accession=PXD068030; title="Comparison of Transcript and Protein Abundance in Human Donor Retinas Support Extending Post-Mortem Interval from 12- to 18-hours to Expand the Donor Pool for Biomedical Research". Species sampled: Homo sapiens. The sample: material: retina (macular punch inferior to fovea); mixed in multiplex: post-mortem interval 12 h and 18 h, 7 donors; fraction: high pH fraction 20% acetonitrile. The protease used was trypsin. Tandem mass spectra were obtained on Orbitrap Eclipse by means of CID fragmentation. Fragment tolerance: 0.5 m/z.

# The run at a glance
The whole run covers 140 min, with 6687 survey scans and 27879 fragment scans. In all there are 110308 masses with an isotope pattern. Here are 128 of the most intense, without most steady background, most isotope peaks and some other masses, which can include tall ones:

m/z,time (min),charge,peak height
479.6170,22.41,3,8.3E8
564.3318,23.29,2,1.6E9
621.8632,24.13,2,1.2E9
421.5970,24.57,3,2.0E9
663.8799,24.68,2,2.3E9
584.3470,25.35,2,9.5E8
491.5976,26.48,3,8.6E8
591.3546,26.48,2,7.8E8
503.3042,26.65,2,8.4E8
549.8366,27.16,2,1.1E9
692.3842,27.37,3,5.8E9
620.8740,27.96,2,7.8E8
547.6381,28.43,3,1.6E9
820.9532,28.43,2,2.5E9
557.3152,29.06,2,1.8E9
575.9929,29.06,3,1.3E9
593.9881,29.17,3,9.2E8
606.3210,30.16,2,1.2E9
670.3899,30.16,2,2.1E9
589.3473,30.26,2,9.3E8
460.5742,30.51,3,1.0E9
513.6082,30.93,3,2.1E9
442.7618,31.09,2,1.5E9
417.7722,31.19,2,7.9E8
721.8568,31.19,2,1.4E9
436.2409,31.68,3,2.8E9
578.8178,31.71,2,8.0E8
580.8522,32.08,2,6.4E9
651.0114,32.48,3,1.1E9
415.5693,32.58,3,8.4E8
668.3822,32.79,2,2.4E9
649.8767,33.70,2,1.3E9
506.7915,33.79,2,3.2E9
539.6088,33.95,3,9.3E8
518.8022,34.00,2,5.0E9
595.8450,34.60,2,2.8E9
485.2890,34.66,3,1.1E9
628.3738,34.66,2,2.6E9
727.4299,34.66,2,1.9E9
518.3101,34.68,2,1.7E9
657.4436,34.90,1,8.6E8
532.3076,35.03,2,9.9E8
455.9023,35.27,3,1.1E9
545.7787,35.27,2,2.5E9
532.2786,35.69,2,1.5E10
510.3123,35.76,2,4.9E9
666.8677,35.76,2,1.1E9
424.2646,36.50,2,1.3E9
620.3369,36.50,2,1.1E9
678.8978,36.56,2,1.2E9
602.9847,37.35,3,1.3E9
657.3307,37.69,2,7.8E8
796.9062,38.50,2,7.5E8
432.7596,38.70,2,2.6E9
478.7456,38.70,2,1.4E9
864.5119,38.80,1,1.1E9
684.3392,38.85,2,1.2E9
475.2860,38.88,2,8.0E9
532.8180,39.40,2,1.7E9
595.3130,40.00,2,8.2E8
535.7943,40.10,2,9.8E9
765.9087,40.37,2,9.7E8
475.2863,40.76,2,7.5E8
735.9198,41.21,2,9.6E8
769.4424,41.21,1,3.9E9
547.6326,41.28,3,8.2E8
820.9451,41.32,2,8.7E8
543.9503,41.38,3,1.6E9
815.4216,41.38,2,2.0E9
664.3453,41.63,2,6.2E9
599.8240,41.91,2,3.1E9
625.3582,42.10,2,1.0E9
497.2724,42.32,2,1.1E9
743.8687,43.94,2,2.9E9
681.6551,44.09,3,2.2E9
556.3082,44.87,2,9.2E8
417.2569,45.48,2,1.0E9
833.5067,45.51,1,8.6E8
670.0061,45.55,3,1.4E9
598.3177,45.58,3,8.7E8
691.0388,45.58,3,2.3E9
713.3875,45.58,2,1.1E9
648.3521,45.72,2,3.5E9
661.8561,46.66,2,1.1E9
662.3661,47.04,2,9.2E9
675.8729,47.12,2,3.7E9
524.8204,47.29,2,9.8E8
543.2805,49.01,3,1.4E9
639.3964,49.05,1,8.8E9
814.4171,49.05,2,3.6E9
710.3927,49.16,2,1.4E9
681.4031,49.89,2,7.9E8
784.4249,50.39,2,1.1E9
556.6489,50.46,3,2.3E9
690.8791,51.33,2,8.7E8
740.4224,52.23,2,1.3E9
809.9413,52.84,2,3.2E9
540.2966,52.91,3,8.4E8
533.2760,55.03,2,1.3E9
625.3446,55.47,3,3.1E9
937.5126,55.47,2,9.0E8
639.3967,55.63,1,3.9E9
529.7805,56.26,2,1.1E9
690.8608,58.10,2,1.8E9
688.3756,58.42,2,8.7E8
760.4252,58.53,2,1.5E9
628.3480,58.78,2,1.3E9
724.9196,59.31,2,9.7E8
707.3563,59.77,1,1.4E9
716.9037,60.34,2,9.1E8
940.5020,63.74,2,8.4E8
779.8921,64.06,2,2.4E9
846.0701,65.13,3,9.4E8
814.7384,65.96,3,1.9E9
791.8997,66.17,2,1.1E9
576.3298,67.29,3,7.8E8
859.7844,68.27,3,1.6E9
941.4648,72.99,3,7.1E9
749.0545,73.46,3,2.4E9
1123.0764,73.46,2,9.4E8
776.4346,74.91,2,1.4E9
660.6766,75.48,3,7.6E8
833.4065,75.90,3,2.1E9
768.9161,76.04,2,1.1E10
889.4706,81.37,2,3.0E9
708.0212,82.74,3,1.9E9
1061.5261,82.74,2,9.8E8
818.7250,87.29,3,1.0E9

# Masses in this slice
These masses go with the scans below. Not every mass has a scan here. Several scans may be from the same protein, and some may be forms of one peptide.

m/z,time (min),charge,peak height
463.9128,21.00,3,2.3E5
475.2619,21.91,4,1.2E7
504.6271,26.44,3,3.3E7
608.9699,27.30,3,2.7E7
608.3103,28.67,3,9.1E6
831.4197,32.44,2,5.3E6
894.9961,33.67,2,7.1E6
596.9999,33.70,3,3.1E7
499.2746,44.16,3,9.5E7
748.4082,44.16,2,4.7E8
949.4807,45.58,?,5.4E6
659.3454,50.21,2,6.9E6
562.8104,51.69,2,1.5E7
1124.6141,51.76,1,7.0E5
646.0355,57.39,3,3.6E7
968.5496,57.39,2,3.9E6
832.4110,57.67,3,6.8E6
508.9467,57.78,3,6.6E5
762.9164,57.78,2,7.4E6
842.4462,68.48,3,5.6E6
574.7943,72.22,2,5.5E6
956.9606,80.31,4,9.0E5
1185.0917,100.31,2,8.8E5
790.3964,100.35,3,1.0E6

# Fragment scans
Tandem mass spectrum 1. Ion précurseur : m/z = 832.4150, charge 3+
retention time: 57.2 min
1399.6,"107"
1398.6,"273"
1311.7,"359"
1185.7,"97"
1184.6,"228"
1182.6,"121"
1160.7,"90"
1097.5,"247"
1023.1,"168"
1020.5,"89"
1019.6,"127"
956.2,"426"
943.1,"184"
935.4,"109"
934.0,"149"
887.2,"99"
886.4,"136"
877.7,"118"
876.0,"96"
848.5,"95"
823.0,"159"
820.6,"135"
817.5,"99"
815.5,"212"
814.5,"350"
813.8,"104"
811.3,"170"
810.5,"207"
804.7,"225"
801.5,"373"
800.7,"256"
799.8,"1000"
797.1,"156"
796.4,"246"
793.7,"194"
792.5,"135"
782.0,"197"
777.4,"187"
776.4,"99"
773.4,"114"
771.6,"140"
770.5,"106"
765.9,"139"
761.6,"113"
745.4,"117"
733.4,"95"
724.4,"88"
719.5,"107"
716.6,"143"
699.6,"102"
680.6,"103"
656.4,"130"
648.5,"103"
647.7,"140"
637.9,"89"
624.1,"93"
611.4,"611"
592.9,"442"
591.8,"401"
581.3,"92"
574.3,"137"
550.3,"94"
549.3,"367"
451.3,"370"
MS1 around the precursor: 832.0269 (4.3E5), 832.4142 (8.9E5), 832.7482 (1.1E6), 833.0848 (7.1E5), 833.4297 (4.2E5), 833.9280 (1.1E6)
What it could be:
* [TMTpro]-ETLEAGNYESPM[Oxidation]ELC[Carbamidomethyl]K[TMTpro] [very high]
From: PH-interacting protein (PHIP, Q8WWQ0)
Fragment ions: 451.3 = y1, 549.3 = y6++, 591.8 = b8++, 592.9 = y7++, 611.4 = y2, 656.4 = b9++, 724.4 = y3, 777.4 = b4, 848.5 = b5, 886.4 = b13++, 934.0 = b14-H2O++, 943.1 = b14++, 1019.6 = b7, 1020.5 = b7 isotope, 1097.5 = y6, 1182.6 = b8, 1184.6 = y7, 1185.7 = y7 isotope, 1311.7 = b9, 1398.6 = b10, 1399.6 = b10 isotope

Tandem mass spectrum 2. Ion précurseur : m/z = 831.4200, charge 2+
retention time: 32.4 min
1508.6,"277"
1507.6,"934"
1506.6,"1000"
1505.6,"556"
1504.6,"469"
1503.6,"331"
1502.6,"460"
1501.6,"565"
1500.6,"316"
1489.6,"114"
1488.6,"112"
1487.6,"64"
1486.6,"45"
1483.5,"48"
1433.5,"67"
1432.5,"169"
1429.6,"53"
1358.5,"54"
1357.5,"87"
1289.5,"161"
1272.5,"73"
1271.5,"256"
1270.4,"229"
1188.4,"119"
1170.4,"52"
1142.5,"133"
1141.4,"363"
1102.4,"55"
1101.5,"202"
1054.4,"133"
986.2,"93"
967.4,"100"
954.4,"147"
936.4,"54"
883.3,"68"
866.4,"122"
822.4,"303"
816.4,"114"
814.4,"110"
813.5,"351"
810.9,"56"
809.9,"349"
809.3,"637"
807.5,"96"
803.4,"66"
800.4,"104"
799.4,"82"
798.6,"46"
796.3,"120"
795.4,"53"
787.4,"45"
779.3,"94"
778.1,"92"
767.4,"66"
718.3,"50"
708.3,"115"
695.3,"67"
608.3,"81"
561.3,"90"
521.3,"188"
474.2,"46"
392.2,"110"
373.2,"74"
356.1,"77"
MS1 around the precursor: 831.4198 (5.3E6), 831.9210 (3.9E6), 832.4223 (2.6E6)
What it could be:
* [TMTpro]-SESSTSAFSTPTR [very high]
From: PH-interacting protein (PHIP, Q8WWQ0)
Fragment ions: 356.1 = y3-NH3, 373.2 = y3, 392.2 = b1, 474.2 = y4, 521.3 = b2, 561.3 = y5, 608.3 = b3, 695.3 = b4, 708.3 = y6, 779.3 = y7, 796.3 = b5, 822.4 = precursor-H2O++, 866.4 = y8, 883.3 = b6, 936.4 = b7-H2O, 954.4 = b7, 967.4 = y9, 1054.4 = y10, 1101.5 = b8, 1102.4 = b8 isotope, 1141.4 = y11, 1142.5 = y11 isotope, 1170.4 = b9-H2O, 1188.4 = b9, 1270.4 = y12, 1271.5 = b10-H2O, 1289.5 = b10, 1487.6 = b12

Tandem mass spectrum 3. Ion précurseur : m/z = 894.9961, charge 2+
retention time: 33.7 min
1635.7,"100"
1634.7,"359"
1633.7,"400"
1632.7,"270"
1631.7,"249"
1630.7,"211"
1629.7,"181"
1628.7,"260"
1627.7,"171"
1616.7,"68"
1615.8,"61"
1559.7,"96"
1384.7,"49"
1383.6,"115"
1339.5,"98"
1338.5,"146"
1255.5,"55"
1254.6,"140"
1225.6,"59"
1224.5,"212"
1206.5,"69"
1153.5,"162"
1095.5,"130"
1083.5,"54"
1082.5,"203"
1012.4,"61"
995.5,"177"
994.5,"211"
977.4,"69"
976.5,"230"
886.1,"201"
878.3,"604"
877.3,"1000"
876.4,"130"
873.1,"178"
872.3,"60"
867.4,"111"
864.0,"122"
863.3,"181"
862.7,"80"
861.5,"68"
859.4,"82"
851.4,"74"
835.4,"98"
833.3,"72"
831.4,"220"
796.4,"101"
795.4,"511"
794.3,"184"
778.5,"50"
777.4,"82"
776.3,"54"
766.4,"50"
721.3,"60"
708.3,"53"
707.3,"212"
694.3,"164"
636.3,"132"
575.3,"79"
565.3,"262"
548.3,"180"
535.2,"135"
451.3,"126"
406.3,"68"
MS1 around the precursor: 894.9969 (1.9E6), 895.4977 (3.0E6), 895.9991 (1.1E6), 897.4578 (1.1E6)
What it could be:
* [TMTpro]-TETASTVTENK[TMTpro] [very high]
From: Tyrosine-protein phosphatase non-receptor type substrate 1 (SIRPA, P78324)
Fragment ions: 406.3 = b1, 451.3 = y1, 535.2 = b2, 548.3 = y2-NH3, 565.3 = y2, 636.3 = b3, 694.3 = y3, 707.3 = b4, 708.3 = b4 isotope, 766.4 = a5, 776.3 = b5-H2O, 777.4 = y4-H2O, 794.3 = b5, 795.4 = y4, 796.4 = y4 isotope, 867.4 = a6, 876.4 = y5-H2O, 877.3 = b6-H2O, 878.3 = b6-H2O isotope, 886.1 = precursor-H2O++, 976.5 = b7-H2O, 994.5 = b7, 995.5 = y6, 1082.5 = y7, 1083.5 = y7 isotope, 1095.5 = b8, 1153.5 = y8, 1206.5 = b9-H2O, 1224.5 = b9, 1225.6 = b9 isotope, 1254.6 = y9, 1255.5 = y9 isotope, 1338.5 = b10, 1339.5 = b10 isotope, 1383.6 = y10, 1384.7 = y10 isotope

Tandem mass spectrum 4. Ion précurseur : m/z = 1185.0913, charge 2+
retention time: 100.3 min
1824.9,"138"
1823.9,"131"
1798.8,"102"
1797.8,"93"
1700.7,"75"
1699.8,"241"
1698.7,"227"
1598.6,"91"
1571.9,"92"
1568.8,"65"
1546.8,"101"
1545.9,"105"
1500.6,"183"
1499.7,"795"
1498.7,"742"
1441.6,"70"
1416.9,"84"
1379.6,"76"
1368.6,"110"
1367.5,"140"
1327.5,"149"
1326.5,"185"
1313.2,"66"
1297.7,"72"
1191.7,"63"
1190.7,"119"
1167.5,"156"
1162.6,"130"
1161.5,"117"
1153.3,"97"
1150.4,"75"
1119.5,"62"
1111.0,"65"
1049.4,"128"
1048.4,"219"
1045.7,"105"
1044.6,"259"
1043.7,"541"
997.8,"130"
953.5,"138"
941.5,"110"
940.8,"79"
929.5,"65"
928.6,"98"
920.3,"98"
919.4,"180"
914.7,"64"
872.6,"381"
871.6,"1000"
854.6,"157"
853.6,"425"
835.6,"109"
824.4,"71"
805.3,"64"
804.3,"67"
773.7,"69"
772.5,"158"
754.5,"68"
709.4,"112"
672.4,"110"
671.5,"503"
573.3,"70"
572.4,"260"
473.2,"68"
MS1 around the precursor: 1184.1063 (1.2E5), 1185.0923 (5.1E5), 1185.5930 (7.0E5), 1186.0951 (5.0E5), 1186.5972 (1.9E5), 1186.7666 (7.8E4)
What it could be:
* [TMTpro]-PAVVTVGDFPEEDYGLDEI [very high]
From: Tubulin-folding cofactor B (TBCB, Q99426)
Fragment ions: 473.2 = b2, 572.4 = b3, 573.3 = b3 isotope, 671.5 = b4, 672.4 = b4 isotope, 709.4 = y6, 754.5 = b5-H2O, 772.5 = b5, 773.7 = b5 isotope, 824.4 = y7, 853.6 = b6-H2O, 854.6 = b6-H2O isotope, 871.6 = b6, 872.6 = b6 isotope, 928.6 = b7, 929.5 = b7 isotope, 953.5 = y8, 1043.7 = b8, 1044.6 = b8 isotope, 1161.5 = y10-H2O, 1190.7 = b9, 1191.7 = b9 isotope, 1326.5 = y11, 1327.5 = y11 isotope, 1416.9 = b11, 1441.6 = y12, 1498.7 = y13, 1499.7 = y13 isotope, 1545.9 = b12, 1546.8 = b12 isotope, 1698.7 = y15, 1699.8 = y15 isotope, 1797.8 = y16, 1798.8 = y16 isotope, 1823.9 = b14, 1824.9 = b14 isotope

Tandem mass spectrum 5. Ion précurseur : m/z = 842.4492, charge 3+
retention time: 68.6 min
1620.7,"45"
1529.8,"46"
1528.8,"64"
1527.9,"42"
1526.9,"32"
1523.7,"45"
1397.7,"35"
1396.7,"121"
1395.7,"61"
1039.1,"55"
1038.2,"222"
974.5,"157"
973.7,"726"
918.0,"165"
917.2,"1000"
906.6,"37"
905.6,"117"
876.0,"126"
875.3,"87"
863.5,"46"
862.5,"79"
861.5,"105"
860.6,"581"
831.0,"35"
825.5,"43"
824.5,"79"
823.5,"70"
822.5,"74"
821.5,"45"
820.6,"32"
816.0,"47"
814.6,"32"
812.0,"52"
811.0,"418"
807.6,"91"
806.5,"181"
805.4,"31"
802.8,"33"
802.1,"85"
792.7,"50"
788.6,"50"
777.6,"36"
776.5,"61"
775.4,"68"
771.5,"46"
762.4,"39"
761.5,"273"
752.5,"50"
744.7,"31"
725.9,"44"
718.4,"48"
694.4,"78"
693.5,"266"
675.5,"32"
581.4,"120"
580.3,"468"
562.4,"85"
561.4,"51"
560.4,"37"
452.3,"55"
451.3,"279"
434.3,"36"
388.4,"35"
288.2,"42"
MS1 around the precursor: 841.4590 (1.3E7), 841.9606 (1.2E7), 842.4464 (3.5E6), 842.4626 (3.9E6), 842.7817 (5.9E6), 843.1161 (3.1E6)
What it could be:
* [TMTpro]-VNEASGDGDGEDAVVILEK[TMTpro] [very high]
From: m7GpppX diphosphatase (DCPS, Q96C86)
Fragment ions: 434.3 = y1-NH3, 451.3 = y1, 452.3 = y1 isotope, 562.4 = y2-H2O, 580.3 = y2, 581.4 = y2 isotope, 675.5 = y3-H2O, 693.5 = y3, 694.4 = y3 isotope, 718.4 = b4, 725.9 = b12++, 752.5 = b13-H2O++, 761.5 = b13++, 775.4 = y12++, 802.1 = b14-H2O++, 805.4 = b5, 806.5 = y4, 807.6 = y4 isotope, 811.0 = b14++, 860.6 = b15++, 862.5 = b6, 863.5 = b6 isotope, 905.6 = y5, 906.6 = y5 isotope, 917.2 = b16++, 973.7 = b17++, 1038.2 = b18++, 1620.7 = b14

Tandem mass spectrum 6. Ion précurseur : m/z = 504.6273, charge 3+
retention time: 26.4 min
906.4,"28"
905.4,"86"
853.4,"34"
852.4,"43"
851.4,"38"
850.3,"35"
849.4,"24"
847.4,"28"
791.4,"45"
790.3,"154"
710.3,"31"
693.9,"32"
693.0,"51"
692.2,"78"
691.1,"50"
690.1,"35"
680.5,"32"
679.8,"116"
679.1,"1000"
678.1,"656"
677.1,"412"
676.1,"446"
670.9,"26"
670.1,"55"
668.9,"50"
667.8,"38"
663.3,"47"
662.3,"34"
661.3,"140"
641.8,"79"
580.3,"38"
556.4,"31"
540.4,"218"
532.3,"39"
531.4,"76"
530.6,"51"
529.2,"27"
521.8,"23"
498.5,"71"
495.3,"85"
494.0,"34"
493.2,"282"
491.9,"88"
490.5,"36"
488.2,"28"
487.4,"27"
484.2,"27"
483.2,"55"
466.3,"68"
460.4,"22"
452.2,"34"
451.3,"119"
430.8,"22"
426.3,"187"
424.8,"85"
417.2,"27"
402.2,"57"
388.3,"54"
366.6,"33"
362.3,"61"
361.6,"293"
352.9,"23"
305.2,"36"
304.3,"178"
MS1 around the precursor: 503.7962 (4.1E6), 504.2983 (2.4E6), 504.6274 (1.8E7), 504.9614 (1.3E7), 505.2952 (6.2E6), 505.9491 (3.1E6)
What it could be:
* [TMTpro]-GADLDREK[TMTpro] [moderate]
* [TMTpro]-NIEEDRK[TMTpro] [very low]
The fragments do not clearly separate these candidates.
From: Arf-GAP with GTPase, ANK repeat and PH domain-containing protein 3 (AGAP3, Q96P47), if the peptide is right
Fragment ions for the first candidate: 362.3 = b1, 426.3 = y4++, 451.3 = y1, 452.2 = y1 isotope, 540.4 = y6++, 580.3 = y2, 661.3 = b4, 662.3 = b4 isotope

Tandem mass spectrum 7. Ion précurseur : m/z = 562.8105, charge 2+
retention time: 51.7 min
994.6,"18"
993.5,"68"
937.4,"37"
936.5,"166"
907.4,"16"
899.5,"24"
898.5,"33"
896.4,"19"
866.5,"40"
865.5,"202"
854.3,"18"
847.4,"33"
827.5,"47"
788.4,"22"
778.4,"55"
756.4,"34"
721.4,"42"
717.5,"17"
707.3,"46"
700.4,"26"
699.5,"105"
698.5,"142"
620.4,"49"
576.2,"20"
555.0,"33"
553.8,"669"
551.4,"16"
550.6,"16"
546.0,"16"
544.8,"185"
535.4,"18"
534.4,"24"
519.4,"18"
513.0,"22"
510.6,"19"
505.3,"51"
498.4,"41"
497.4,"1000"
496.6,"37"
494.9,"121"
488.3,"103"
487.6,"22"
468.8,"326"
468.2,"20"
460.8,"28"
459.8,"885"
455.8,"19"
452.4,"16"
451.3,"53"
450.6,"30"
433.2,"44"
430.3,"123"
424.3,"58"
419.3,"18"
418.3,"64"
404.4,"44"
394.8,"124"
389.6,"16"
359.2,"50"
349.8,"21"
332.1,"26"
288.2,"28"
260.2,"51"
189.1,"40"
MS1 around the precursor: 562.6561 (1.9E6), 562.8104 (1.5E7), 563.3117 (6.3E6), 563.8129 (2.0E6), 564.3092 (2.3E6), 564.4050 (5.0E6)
What it could be:
* [TMTpro]-ISDTGSAGL [very high]
From: Protein disulfide-isomerase A3 (PDIA3, P30101)
Fragment ions: 189.1 = y2, 260.2 = y3, 418.3 = b1, 419.3 = b1 isotope, 488.3 = b2-NH3, 553.8 = precursor-H2O++, 707.3 = y8, 721.4 = b4, 778.4 = b5, 847.4 = b6-H2O, 865.5 = b6, 866.5 = b6 isotope, 936.5 = b7, 937.4 = b7 isotope, 993.5 = b8, 994.6 = b8 isotope

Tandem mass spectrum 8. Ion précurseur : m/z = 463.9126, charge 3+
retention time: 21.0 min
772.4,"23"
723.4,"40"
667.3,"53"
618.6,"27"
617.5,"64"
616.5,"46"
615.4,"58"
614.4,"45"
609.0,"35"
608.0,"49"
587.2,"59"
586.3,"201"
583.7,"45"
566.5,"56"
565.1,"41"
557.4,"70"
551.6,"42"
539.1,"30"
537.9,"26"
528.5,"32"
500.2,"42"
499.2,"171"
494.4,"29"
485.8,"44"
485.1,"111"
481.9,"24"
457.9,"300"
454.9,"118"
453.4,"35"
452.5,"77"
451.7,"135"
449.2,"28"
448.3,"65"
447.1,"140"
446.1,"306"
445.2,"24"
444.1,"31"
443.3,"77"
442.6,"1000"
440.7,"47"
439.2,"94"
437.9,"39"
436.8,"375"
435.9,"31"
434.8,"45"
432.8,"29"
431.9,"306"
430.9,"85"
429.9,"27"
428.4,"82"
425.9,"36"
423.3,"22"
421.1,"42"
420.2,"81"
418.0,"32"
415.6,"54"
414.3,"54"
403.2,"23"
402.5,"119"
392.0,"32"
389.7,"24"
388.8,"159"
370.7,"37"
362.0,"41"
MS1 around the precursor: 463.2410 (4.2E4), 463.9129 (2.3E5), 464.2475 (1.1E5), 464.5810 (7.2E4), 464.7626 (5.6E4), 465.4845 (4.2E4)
What it could be:
* [TMTpro]-SM[Oxidation]QHSPNLR [very high]
From: Isoform 2 of Nebulette (NEBL, O76041-2) (or a close relative)
Fragment ions: 446.1 = b5++, 457.9 = precursor-H2O+++, 499.2 = y4, 500.2 = y4 isotope, 586.3 = y5, 587.2 = y5 isotope, 667.3 = b3, 723.4 = y6

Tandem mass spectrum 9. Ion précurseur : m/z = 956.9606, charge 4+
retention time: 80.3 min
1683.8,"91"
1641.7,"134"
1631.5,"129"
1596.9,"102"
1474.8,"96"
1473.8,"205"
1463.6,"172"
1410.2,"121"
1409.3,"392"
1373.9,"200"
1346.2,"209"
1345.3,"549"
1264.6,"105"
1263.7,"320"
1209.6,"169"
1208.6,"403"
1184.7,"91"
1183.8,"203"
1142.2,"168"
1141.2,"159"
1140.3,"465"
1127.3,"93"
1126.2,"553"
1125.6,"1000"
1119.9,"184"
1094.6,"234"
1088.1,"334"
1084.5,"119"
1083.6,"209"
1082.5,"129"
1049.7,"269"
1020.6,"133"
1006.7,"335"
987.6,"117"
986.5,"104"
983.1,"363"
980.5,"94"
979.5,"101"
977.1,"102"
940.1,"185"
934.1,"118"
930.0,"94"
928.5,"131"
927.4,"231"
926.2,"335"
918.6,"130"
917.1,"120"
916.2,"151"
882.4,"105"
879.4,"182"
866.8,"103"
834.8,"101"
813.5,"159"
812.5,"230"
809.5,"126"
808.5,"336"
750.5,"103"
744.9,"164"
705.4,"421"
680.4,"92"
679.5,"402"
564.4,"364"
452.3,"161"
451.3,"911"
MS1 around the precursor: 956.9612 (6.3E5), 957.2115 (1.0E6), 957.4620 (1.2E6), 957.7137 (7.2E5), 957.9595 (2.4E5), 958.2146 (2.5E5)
What it could be:
* [TMTpro]-VEVTVFDPDSLDPDRC[Carbamidomethyl]ESC[Carbamidomethyl]YGAEAEDIK[TMTpro] [very high]
From: Endoplasmic reticulum-Golgi intermediate compartment protein 3 (ERGIC3, Q9Y282)
Fragment ions: 451.3 = y1, 452.3 = y1 isotope, 564.4 = y2, 679.5 = y3, 680.4 = y3 isotope, 705.4 = a4, 808.5 = y4, 809.5 = y4 isotope, 879.4 = y5, 918.6 = y13++, 979.5 = b6, 986.5 = b15-H2O++, 1094.6 = b7, 1140.3 = b17++, 1183.8 = b18++, 1263.7 = b19++, 1345.3 = b20++, 1373.9 = b21++, 1409.3 = b22++, 1473.8 = b23++, 1631.5 = b26++

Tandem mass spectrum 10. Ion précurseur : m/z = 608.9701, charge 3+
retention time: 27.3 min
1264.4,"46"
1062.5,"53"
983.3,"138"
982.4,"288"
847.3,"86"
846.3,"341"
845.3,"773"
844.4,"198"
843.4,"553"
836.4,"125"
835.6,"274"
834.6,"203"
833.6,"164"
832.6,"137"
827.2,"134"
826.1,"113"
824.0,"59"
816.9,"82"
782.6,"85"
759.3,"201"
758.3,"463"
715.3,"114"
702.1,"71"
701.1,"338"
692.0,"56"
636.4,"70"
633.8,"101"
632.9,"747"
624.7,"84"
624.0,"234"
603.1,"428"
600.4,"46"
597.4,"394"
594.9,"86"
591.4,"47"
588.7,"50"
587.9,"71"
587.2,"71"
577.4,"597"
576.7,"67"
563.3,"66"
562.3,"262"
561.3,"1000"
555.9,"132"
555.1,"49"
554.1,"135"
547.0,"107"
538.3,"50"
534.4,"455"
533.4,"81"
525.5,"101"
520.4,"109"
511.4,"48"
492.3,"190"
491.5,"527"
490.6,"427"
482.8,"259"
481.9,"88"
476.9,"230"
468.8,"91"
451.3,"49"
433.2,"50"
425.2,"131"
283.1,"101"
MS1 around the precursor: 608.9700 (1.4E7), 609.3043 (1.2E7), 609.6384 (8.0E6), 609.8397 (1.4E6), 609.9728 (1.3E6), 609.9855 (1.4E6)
What it could be:
* [TMTpro]-QGAPGQHSGFEYSR [very high]
From: Cystathionine gamma-lyase (CTH, P32929)
Fragment ions: 425.2 = y3, 433.2 = b1, 481.9 = b7-H2O++, 490.6 = b7++, 491.5 = y8++, 533.4 = a3, 534.4 = b8++, 555.9 = y9++, 561.3 = b3, 562.3 = b3 isotope, 603.1 = precursor-H2O+++, 624.0 = y11-H2O++, 632.9 = y11++, 636.4 = b10++, 692.0 = b11-H2O++, 701.1 = b11++, 715.3 = b5, 758.3 = y6, 759.3 = y6 isotope, 782.6 = b12++, 816.9 = b13-H2O++, 826.1 = b13++, 843.4 = b6, 844.4 = b6 isotope, 845.3 = y7, 846.3 = y7 isotope, 982.4 = y8, 983.3 = y8 isotope, 1264.4 = y11

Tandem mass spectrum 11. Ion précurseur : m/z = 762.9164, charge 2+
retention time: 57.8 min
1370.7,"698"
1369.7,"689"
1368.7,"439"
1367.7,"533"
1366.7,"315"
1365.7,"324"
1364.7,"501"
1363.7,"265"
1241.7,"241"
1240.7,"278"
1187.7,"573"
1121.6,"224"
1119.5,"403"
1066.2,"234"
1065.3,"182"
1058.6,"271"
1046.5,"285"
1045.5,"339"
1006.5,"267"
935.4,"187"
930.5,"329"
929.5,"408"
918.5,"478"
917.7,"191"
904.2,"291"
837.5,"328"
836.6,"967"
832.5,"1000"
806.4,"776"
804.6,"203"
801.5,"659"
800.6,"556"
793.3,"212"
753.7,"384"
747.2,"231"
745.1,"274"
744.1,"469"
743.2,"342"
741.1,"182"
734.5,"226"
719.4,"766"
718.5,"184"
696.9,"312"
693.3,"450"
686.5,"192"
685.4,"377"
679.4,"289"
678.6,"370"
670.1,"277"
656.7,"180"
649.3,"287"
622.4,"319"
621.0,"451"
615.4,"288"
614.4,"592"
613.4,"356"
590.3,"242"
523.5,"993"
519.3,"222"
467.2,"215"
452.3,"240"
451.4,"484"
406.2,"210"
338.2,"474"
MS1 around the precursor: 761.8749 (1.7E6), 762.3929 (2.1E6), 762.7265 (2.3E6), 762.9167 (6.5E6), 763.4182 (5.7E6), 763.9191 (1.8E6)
What it could be:
* [TMTpro]-TLAELPEEYR [very high]
From: tRNA wybutosine-synthesizing protein 5 (TYW5, A2RUC4)
Fragment ions: 338.2 = y2, 406.2 = b1, 467.2 = y3, 519.3 = b2, 590.3 = b3, 693.3 = y5, 719.4 = b4, 753.7 = precursor-H2O++, 804.6 = a5, 806.4 = y6, 832.5 = b5, 929.5 = b6, 935.4 = y7, 1006.5 = y8, 1058.6 = b7, 1119.5 = y9, 1187.7 = b8

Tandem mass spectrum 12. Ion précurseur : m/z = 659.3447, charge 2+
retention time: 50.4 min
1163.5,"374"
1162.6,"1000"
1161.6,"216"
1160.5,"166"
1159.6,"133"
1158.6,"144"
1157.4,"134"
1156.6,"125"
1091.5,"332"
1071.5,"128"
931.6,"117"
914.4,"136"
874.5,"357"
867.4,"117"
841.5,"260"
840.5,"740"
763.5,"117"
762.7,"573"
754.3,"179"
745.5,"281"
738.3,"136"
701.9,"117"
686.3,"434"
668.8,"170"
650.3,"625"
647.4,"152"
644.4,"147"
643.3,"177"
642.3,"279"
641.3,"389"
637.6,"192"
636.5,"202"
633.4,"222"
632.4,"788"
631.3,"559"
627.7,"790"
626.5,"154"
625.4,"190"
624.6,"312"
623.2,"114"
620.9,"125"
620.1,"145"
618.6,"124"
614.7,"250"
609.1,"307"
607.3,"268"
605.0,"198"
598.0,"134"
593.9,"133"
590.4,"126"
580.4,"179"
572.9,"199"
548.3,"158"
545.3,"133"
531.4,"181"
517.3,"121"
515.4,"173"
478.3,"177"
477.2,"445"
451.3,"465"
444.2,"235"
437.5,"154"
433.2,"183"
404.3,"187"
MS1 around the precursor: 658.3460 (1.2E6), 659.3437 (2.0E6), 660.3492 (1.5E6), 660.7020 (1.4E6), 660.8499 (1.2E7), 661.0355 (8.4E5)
What it could be:
* [TMTpro]-VIDIEGC[Carbamidomethyl]AH [very high]
From: Cystathionine gamma-lyase (CTH, P32929)
Fragment ions: 404.3 = b1, 444.2 = y4, 517.3 = b2, 632.4 = b3, 633.4 = b3 isotope, 650.3 = precursor-H2O++, 686.3 = y6, 745.5 = b4, 874.5 = b5, 914.4 = y8, 931.6 = b6, 1091.5 = b7, 1162.6 = b8, 1163.5 = b8 isotope

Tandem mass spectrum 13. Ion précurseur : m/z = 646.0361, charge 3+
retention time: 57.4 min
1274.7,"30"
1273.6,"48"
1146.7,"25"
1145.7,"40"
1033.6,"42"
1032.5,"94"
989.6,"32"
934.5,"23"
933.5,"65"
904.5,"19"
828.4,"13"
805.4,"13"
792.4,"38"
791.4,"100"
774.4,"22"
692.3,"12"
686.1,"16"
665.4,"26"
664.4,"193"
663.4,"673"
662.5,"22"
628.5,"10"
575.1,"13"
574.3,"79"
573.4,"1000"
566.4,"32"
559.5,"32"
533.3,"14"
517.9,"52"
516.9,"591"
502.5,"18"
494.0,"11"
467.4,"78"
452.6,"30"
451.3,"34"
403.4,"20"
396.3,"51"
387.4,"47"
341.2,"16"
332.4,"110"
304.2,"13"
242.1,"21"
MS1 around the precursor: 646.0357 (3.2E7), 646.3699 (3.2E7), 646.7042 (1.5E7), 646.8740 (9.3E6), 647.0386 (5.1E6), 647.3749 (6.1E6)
What it could be:
* [TMTpro]-EEELQVIQPDK[TMTpro] [very high]
From: Tyrosine-protein phosphatase non-receptor type substrate 1 (SIRPA, P78324) (or a close relative)
Fragment ions: 332.4 = y3++, 396.3 = y4++, 451.3 = y1, 452.6 = y5++, 467.4 = b5++, 516.9 = b6++, 573.4 = b7++, 663.4 = y3, 664.4 = y3 isotope, 692.3 = b3, 774.4 = y4-NH3, 791.4 = y4, 792.4 = y4 isotope, 805.4 = b4, 904.5 = y5, 933.5 = b5, 934.5 = b5 isotope, 1032.5 = b6, 1033.6 = b6 isotope, 1145.7 = b7, 1146.7 = b7 isotope, 1273.6 = b8, 1274.7 = b8 isotope

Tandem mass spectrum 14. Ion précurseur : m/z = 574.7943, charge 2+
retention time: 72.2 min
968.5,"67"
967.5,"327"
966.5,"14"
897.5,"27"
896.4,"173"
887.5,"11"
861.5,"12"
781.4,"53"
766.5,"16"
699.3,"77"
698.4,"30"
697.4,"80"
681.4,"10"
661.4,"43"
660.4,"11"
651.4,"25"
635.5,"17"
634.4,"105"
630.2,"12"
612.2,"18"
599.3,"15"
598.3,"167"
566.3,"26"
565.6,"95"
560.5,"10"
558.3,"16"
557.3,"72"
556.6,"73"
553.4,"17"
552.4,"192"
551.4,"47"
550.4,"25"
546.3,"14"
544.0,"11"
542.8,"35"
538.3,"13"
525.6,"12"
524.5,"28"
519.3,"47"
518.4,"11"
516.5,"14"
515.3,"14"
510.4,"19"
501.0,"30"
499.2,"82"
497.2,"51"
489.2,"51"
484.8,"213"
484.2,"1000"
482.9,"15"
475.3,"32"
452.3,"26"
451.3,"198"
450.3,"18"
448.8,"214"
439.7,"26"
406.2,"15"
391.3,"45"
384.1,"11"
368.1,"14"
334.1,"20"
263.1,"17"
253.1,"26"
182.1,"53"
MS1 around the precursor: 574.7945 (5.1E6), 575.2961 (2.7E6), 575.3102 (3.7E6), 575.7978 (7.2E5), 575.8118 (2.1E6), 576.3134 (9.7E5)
What it could be:
* [TMTpro]-TIDFDAY [very high]
From: Isoform LCRMP-1 of Dihydropyrimidinase-related protein 1 (CRMP1, Q14194-2)
Fragment ions: 182.1 = y1, 253.1 = y2, 497.2 = y4-H2O, 519.3 = b2, 565.6 = precursor-H2O++, 634.4 = b3, 635.5 = b3 isotope, 781.4 = b4, 896.4 = b5, 897.5 = b5 isotope, 967.5 = b6, 968.5 = b6 isotope

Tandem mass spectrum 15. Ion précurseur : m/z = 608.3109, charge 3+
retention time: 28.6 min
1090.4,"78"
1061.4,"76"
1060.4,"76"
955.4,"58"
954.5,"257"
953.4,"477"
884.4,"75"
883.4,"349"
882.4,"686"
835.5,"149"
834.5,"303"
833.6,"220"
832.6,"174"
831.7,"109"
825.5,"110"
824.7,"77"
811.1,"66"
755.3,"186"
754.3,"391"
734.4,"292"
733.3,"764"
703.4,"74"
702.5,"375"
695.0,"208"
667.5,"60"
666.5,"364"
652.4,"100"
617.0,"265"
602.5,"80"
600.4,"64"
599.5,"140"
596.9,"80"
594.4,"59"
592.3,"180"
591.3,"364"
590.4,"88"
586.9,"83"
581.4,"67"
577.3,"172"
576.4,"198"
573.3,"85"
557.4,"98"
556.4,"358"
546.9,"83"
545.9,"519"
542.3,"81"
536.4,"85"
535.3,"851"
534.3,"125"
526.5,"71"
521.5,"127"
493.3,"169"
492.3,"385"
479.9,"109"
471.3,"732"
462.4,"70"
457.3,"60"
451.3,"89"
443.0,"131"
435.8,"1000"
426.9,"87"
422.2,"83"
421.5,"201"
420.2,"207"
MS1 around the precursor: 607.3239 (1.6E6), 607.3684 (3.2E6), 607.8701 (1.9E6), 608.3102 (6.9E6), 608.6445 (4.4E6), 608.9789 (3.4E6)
What it could be:
* [TMTpro]-DGGAQHAQYVGPYR [very high]
From: Serine/threonine-protein kinase BRSK2 (BRSK2, Q8IWQ3)
Fragment ions: 420.2 = b1, 435.8 = b6++, 471.3 = b7++, 492.3 = y4, 493.3 = y4 isotope, 534.3 = b3, 535.3 = b8++, 545.9 = y9++, 591.3 = y5, 592.3 = y5 isotope, 602.5 = precursor-H2O+++, 617.0 = b9++, 666.5 = b10++, 695.0 = b11++, 702.5 = y13++, 733.3 = b5, 734.4 = b5 isotope, 754.3 = y6, 755.3 = y6 isotope, 882.4 = y7, 883.4 = y7 isotope, 953.4 = y8, 954.5 = y8 isotope, 1090.4 = y9

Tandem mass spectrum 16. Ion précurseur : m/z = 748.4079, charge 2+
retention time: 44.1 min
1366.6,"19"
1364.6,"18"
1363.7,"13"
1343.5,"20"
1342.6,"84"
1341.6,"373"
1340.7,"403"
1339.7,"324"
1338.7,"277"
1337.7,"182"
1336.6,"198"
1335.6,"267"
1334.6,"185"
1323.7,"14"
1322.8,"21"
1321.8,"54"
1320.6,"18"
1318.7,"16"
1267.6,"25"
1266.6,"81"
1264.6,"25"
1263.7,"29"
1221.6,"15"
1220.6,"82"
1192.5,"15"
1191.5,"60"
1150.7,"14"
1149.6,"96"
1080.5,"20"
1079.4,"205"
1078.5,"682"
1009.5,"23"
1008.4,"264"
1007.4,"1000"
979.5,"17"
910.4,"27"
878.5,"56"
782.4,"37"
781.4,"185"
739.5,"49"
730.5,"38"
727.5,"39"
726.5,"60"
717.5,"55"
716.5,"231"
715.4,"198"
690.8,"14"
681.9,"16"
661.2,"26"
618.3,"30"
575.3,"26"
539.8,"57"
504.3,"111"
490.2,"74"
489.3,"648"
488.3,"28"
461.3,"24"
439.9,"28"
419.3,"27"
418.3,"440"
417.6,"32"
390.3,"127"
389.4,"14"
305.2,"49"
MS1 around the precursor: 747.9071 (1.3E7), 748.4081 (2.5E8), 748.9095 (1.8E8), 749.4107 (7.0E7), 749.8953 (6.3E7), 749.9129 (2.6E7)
What it could be:
* [TMTpro]-LAPEYEAAATR [very high]
From: Protein disulfide-isomerase A3 (PDIA3, P30101)
Fragment ions: 390.3 = a1, 418.3 = b1 or y4, 461.3 = a2, 489.3 = b2 or y5, 504.3 = y9++, 539.8 = y10++, 618.3 = y6, 715.4 = b4, 739.5 = precursor-H2O++, 781.4 = y7, 782.4 = y7 isotope, 878.5 = b5, 910.4 = y8, 1007.4 = y9, 1008.4 = y9 isotope, 1078.5 = y10, 1079.4 = y10 isotope, 1149.6 = b8, 1150.7 = b8 isotope, 1220.6 = b9, 1221.6 = b9 isotope, 1321.8 = b10, 1322.8 = b10 isotope

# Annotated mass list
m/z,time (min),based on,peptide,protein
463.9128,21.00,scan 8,[TMTpro]-SM[Oxidation]QHSPNLR,NEBL (or a close relative)
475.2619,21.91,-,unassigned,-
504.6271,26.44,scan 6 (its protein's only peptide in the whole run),[TMTpro]-GADLDREK[TMTpro] (uncertain),"AGAP3, if the peptide is right (rests on one peptide)"
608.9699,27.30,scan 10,[TMTpro]-QGAPGQHSGFEYSR,CTH
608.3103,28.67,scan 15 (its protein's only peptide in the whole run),[TMTpro]-DGGAQHAQYVGPYR,BRSK2 (rests on one peptide)
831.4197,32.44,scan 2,[TMTpro]-SESSTSAFSTPTR,PHIP
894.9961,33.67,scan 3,[TMTpro]-TETASTVTENK[TMTpro],SIRPA
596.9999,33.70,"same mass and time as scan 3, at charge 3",[TMTpro]-TETASTVTENK[TMTpro],SIRPA
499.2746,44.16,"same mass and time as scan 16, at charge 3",[TMTpro]-LAPEYEAAATR,PDIA3
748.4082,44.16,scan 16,[TMTpro]-LAPEYEAAATR,PDIA3
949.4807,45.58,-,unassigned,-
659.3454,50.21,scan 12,[TMTpro]-VIDIEGC[Carbamidomethyl]AH,CTH
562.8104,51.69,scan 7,[TMTpro]-ISDTGSAGL,PDIA3
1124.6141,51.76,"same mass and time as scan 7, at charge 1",[TMTpro]-ISDTGSAGL,PDIA3
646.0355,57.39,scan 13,[TMTpro]-EEELQVIQPDK[TMTpro],SIRPA (or a close relative)
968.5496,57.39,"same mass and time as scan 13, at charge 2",[TMTpro]-EEELQVIQPDK[TMTpro],SIRPA (or a close relative)
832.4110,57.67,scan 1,[TMTpro]-ETLEAGNYESPM[Oxidation]ELC[Carbamidomethyl]K[TMTpro],PHIP
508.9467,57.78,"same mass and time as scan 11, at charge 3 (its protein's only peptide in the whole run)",[TMTpro]-TLAELPEEYR,TYW5 (rests on one peptide)
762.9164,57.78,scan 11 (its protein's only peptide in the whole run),[TMTpro]-TLAELPEEYR,TYW5 (rests on one peptide)
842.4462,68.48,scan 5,[TMTpro]-VNEASGDGDGEDAVVILEK[TMTpro],DCPS
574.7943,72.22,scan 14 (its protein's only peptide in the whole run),[TMTpro]-TIDFDAY,CRMP1 (rests on one peptide)
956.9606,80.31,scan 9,[TMTpro]-VEVTVFDPDSLDPDRC[Carbamidomethyl]ESC[Carbamidomethyl]YGAEAEDIK[TMTpro],ERGIC3
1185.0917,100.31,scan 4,[TMTpro]-PAVVTVGDFPEEDYGLDEI,TBCB
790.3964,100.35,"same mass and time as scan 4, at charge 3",[TMTpro]-PAVVTVGDFPEEDYGLDEI,TBCB

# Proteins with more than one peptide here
- Scans 1 and 2: 2 peptides of PH-interacting protein (PHIP, Q8WWQ0). These scans cover residues 1368-1383 and 1471-1483 of its 1821 residues.
- Scans 3 and 13: 2 peptides of Tyrosine-protein phosphatase non-receptor type substrate 1 (SIRPA, P78324). These scans cover residues 31-41 and 296-306 of its 504 residues. 1 of the peptides could also come from a close relative.
- Scans 7 and 16: 2 peptides of Protein disulfide-isomerase A3 (PDIA3, P30101). These scans cover residues 39-47 and 63-73 of its 505 residues.
- Scans 10 and 12: 2 peptides of Cystathionine gamma-lyase (CTH, P32929). These scans cover residues 49-62 and 166-174 of its 405 residues.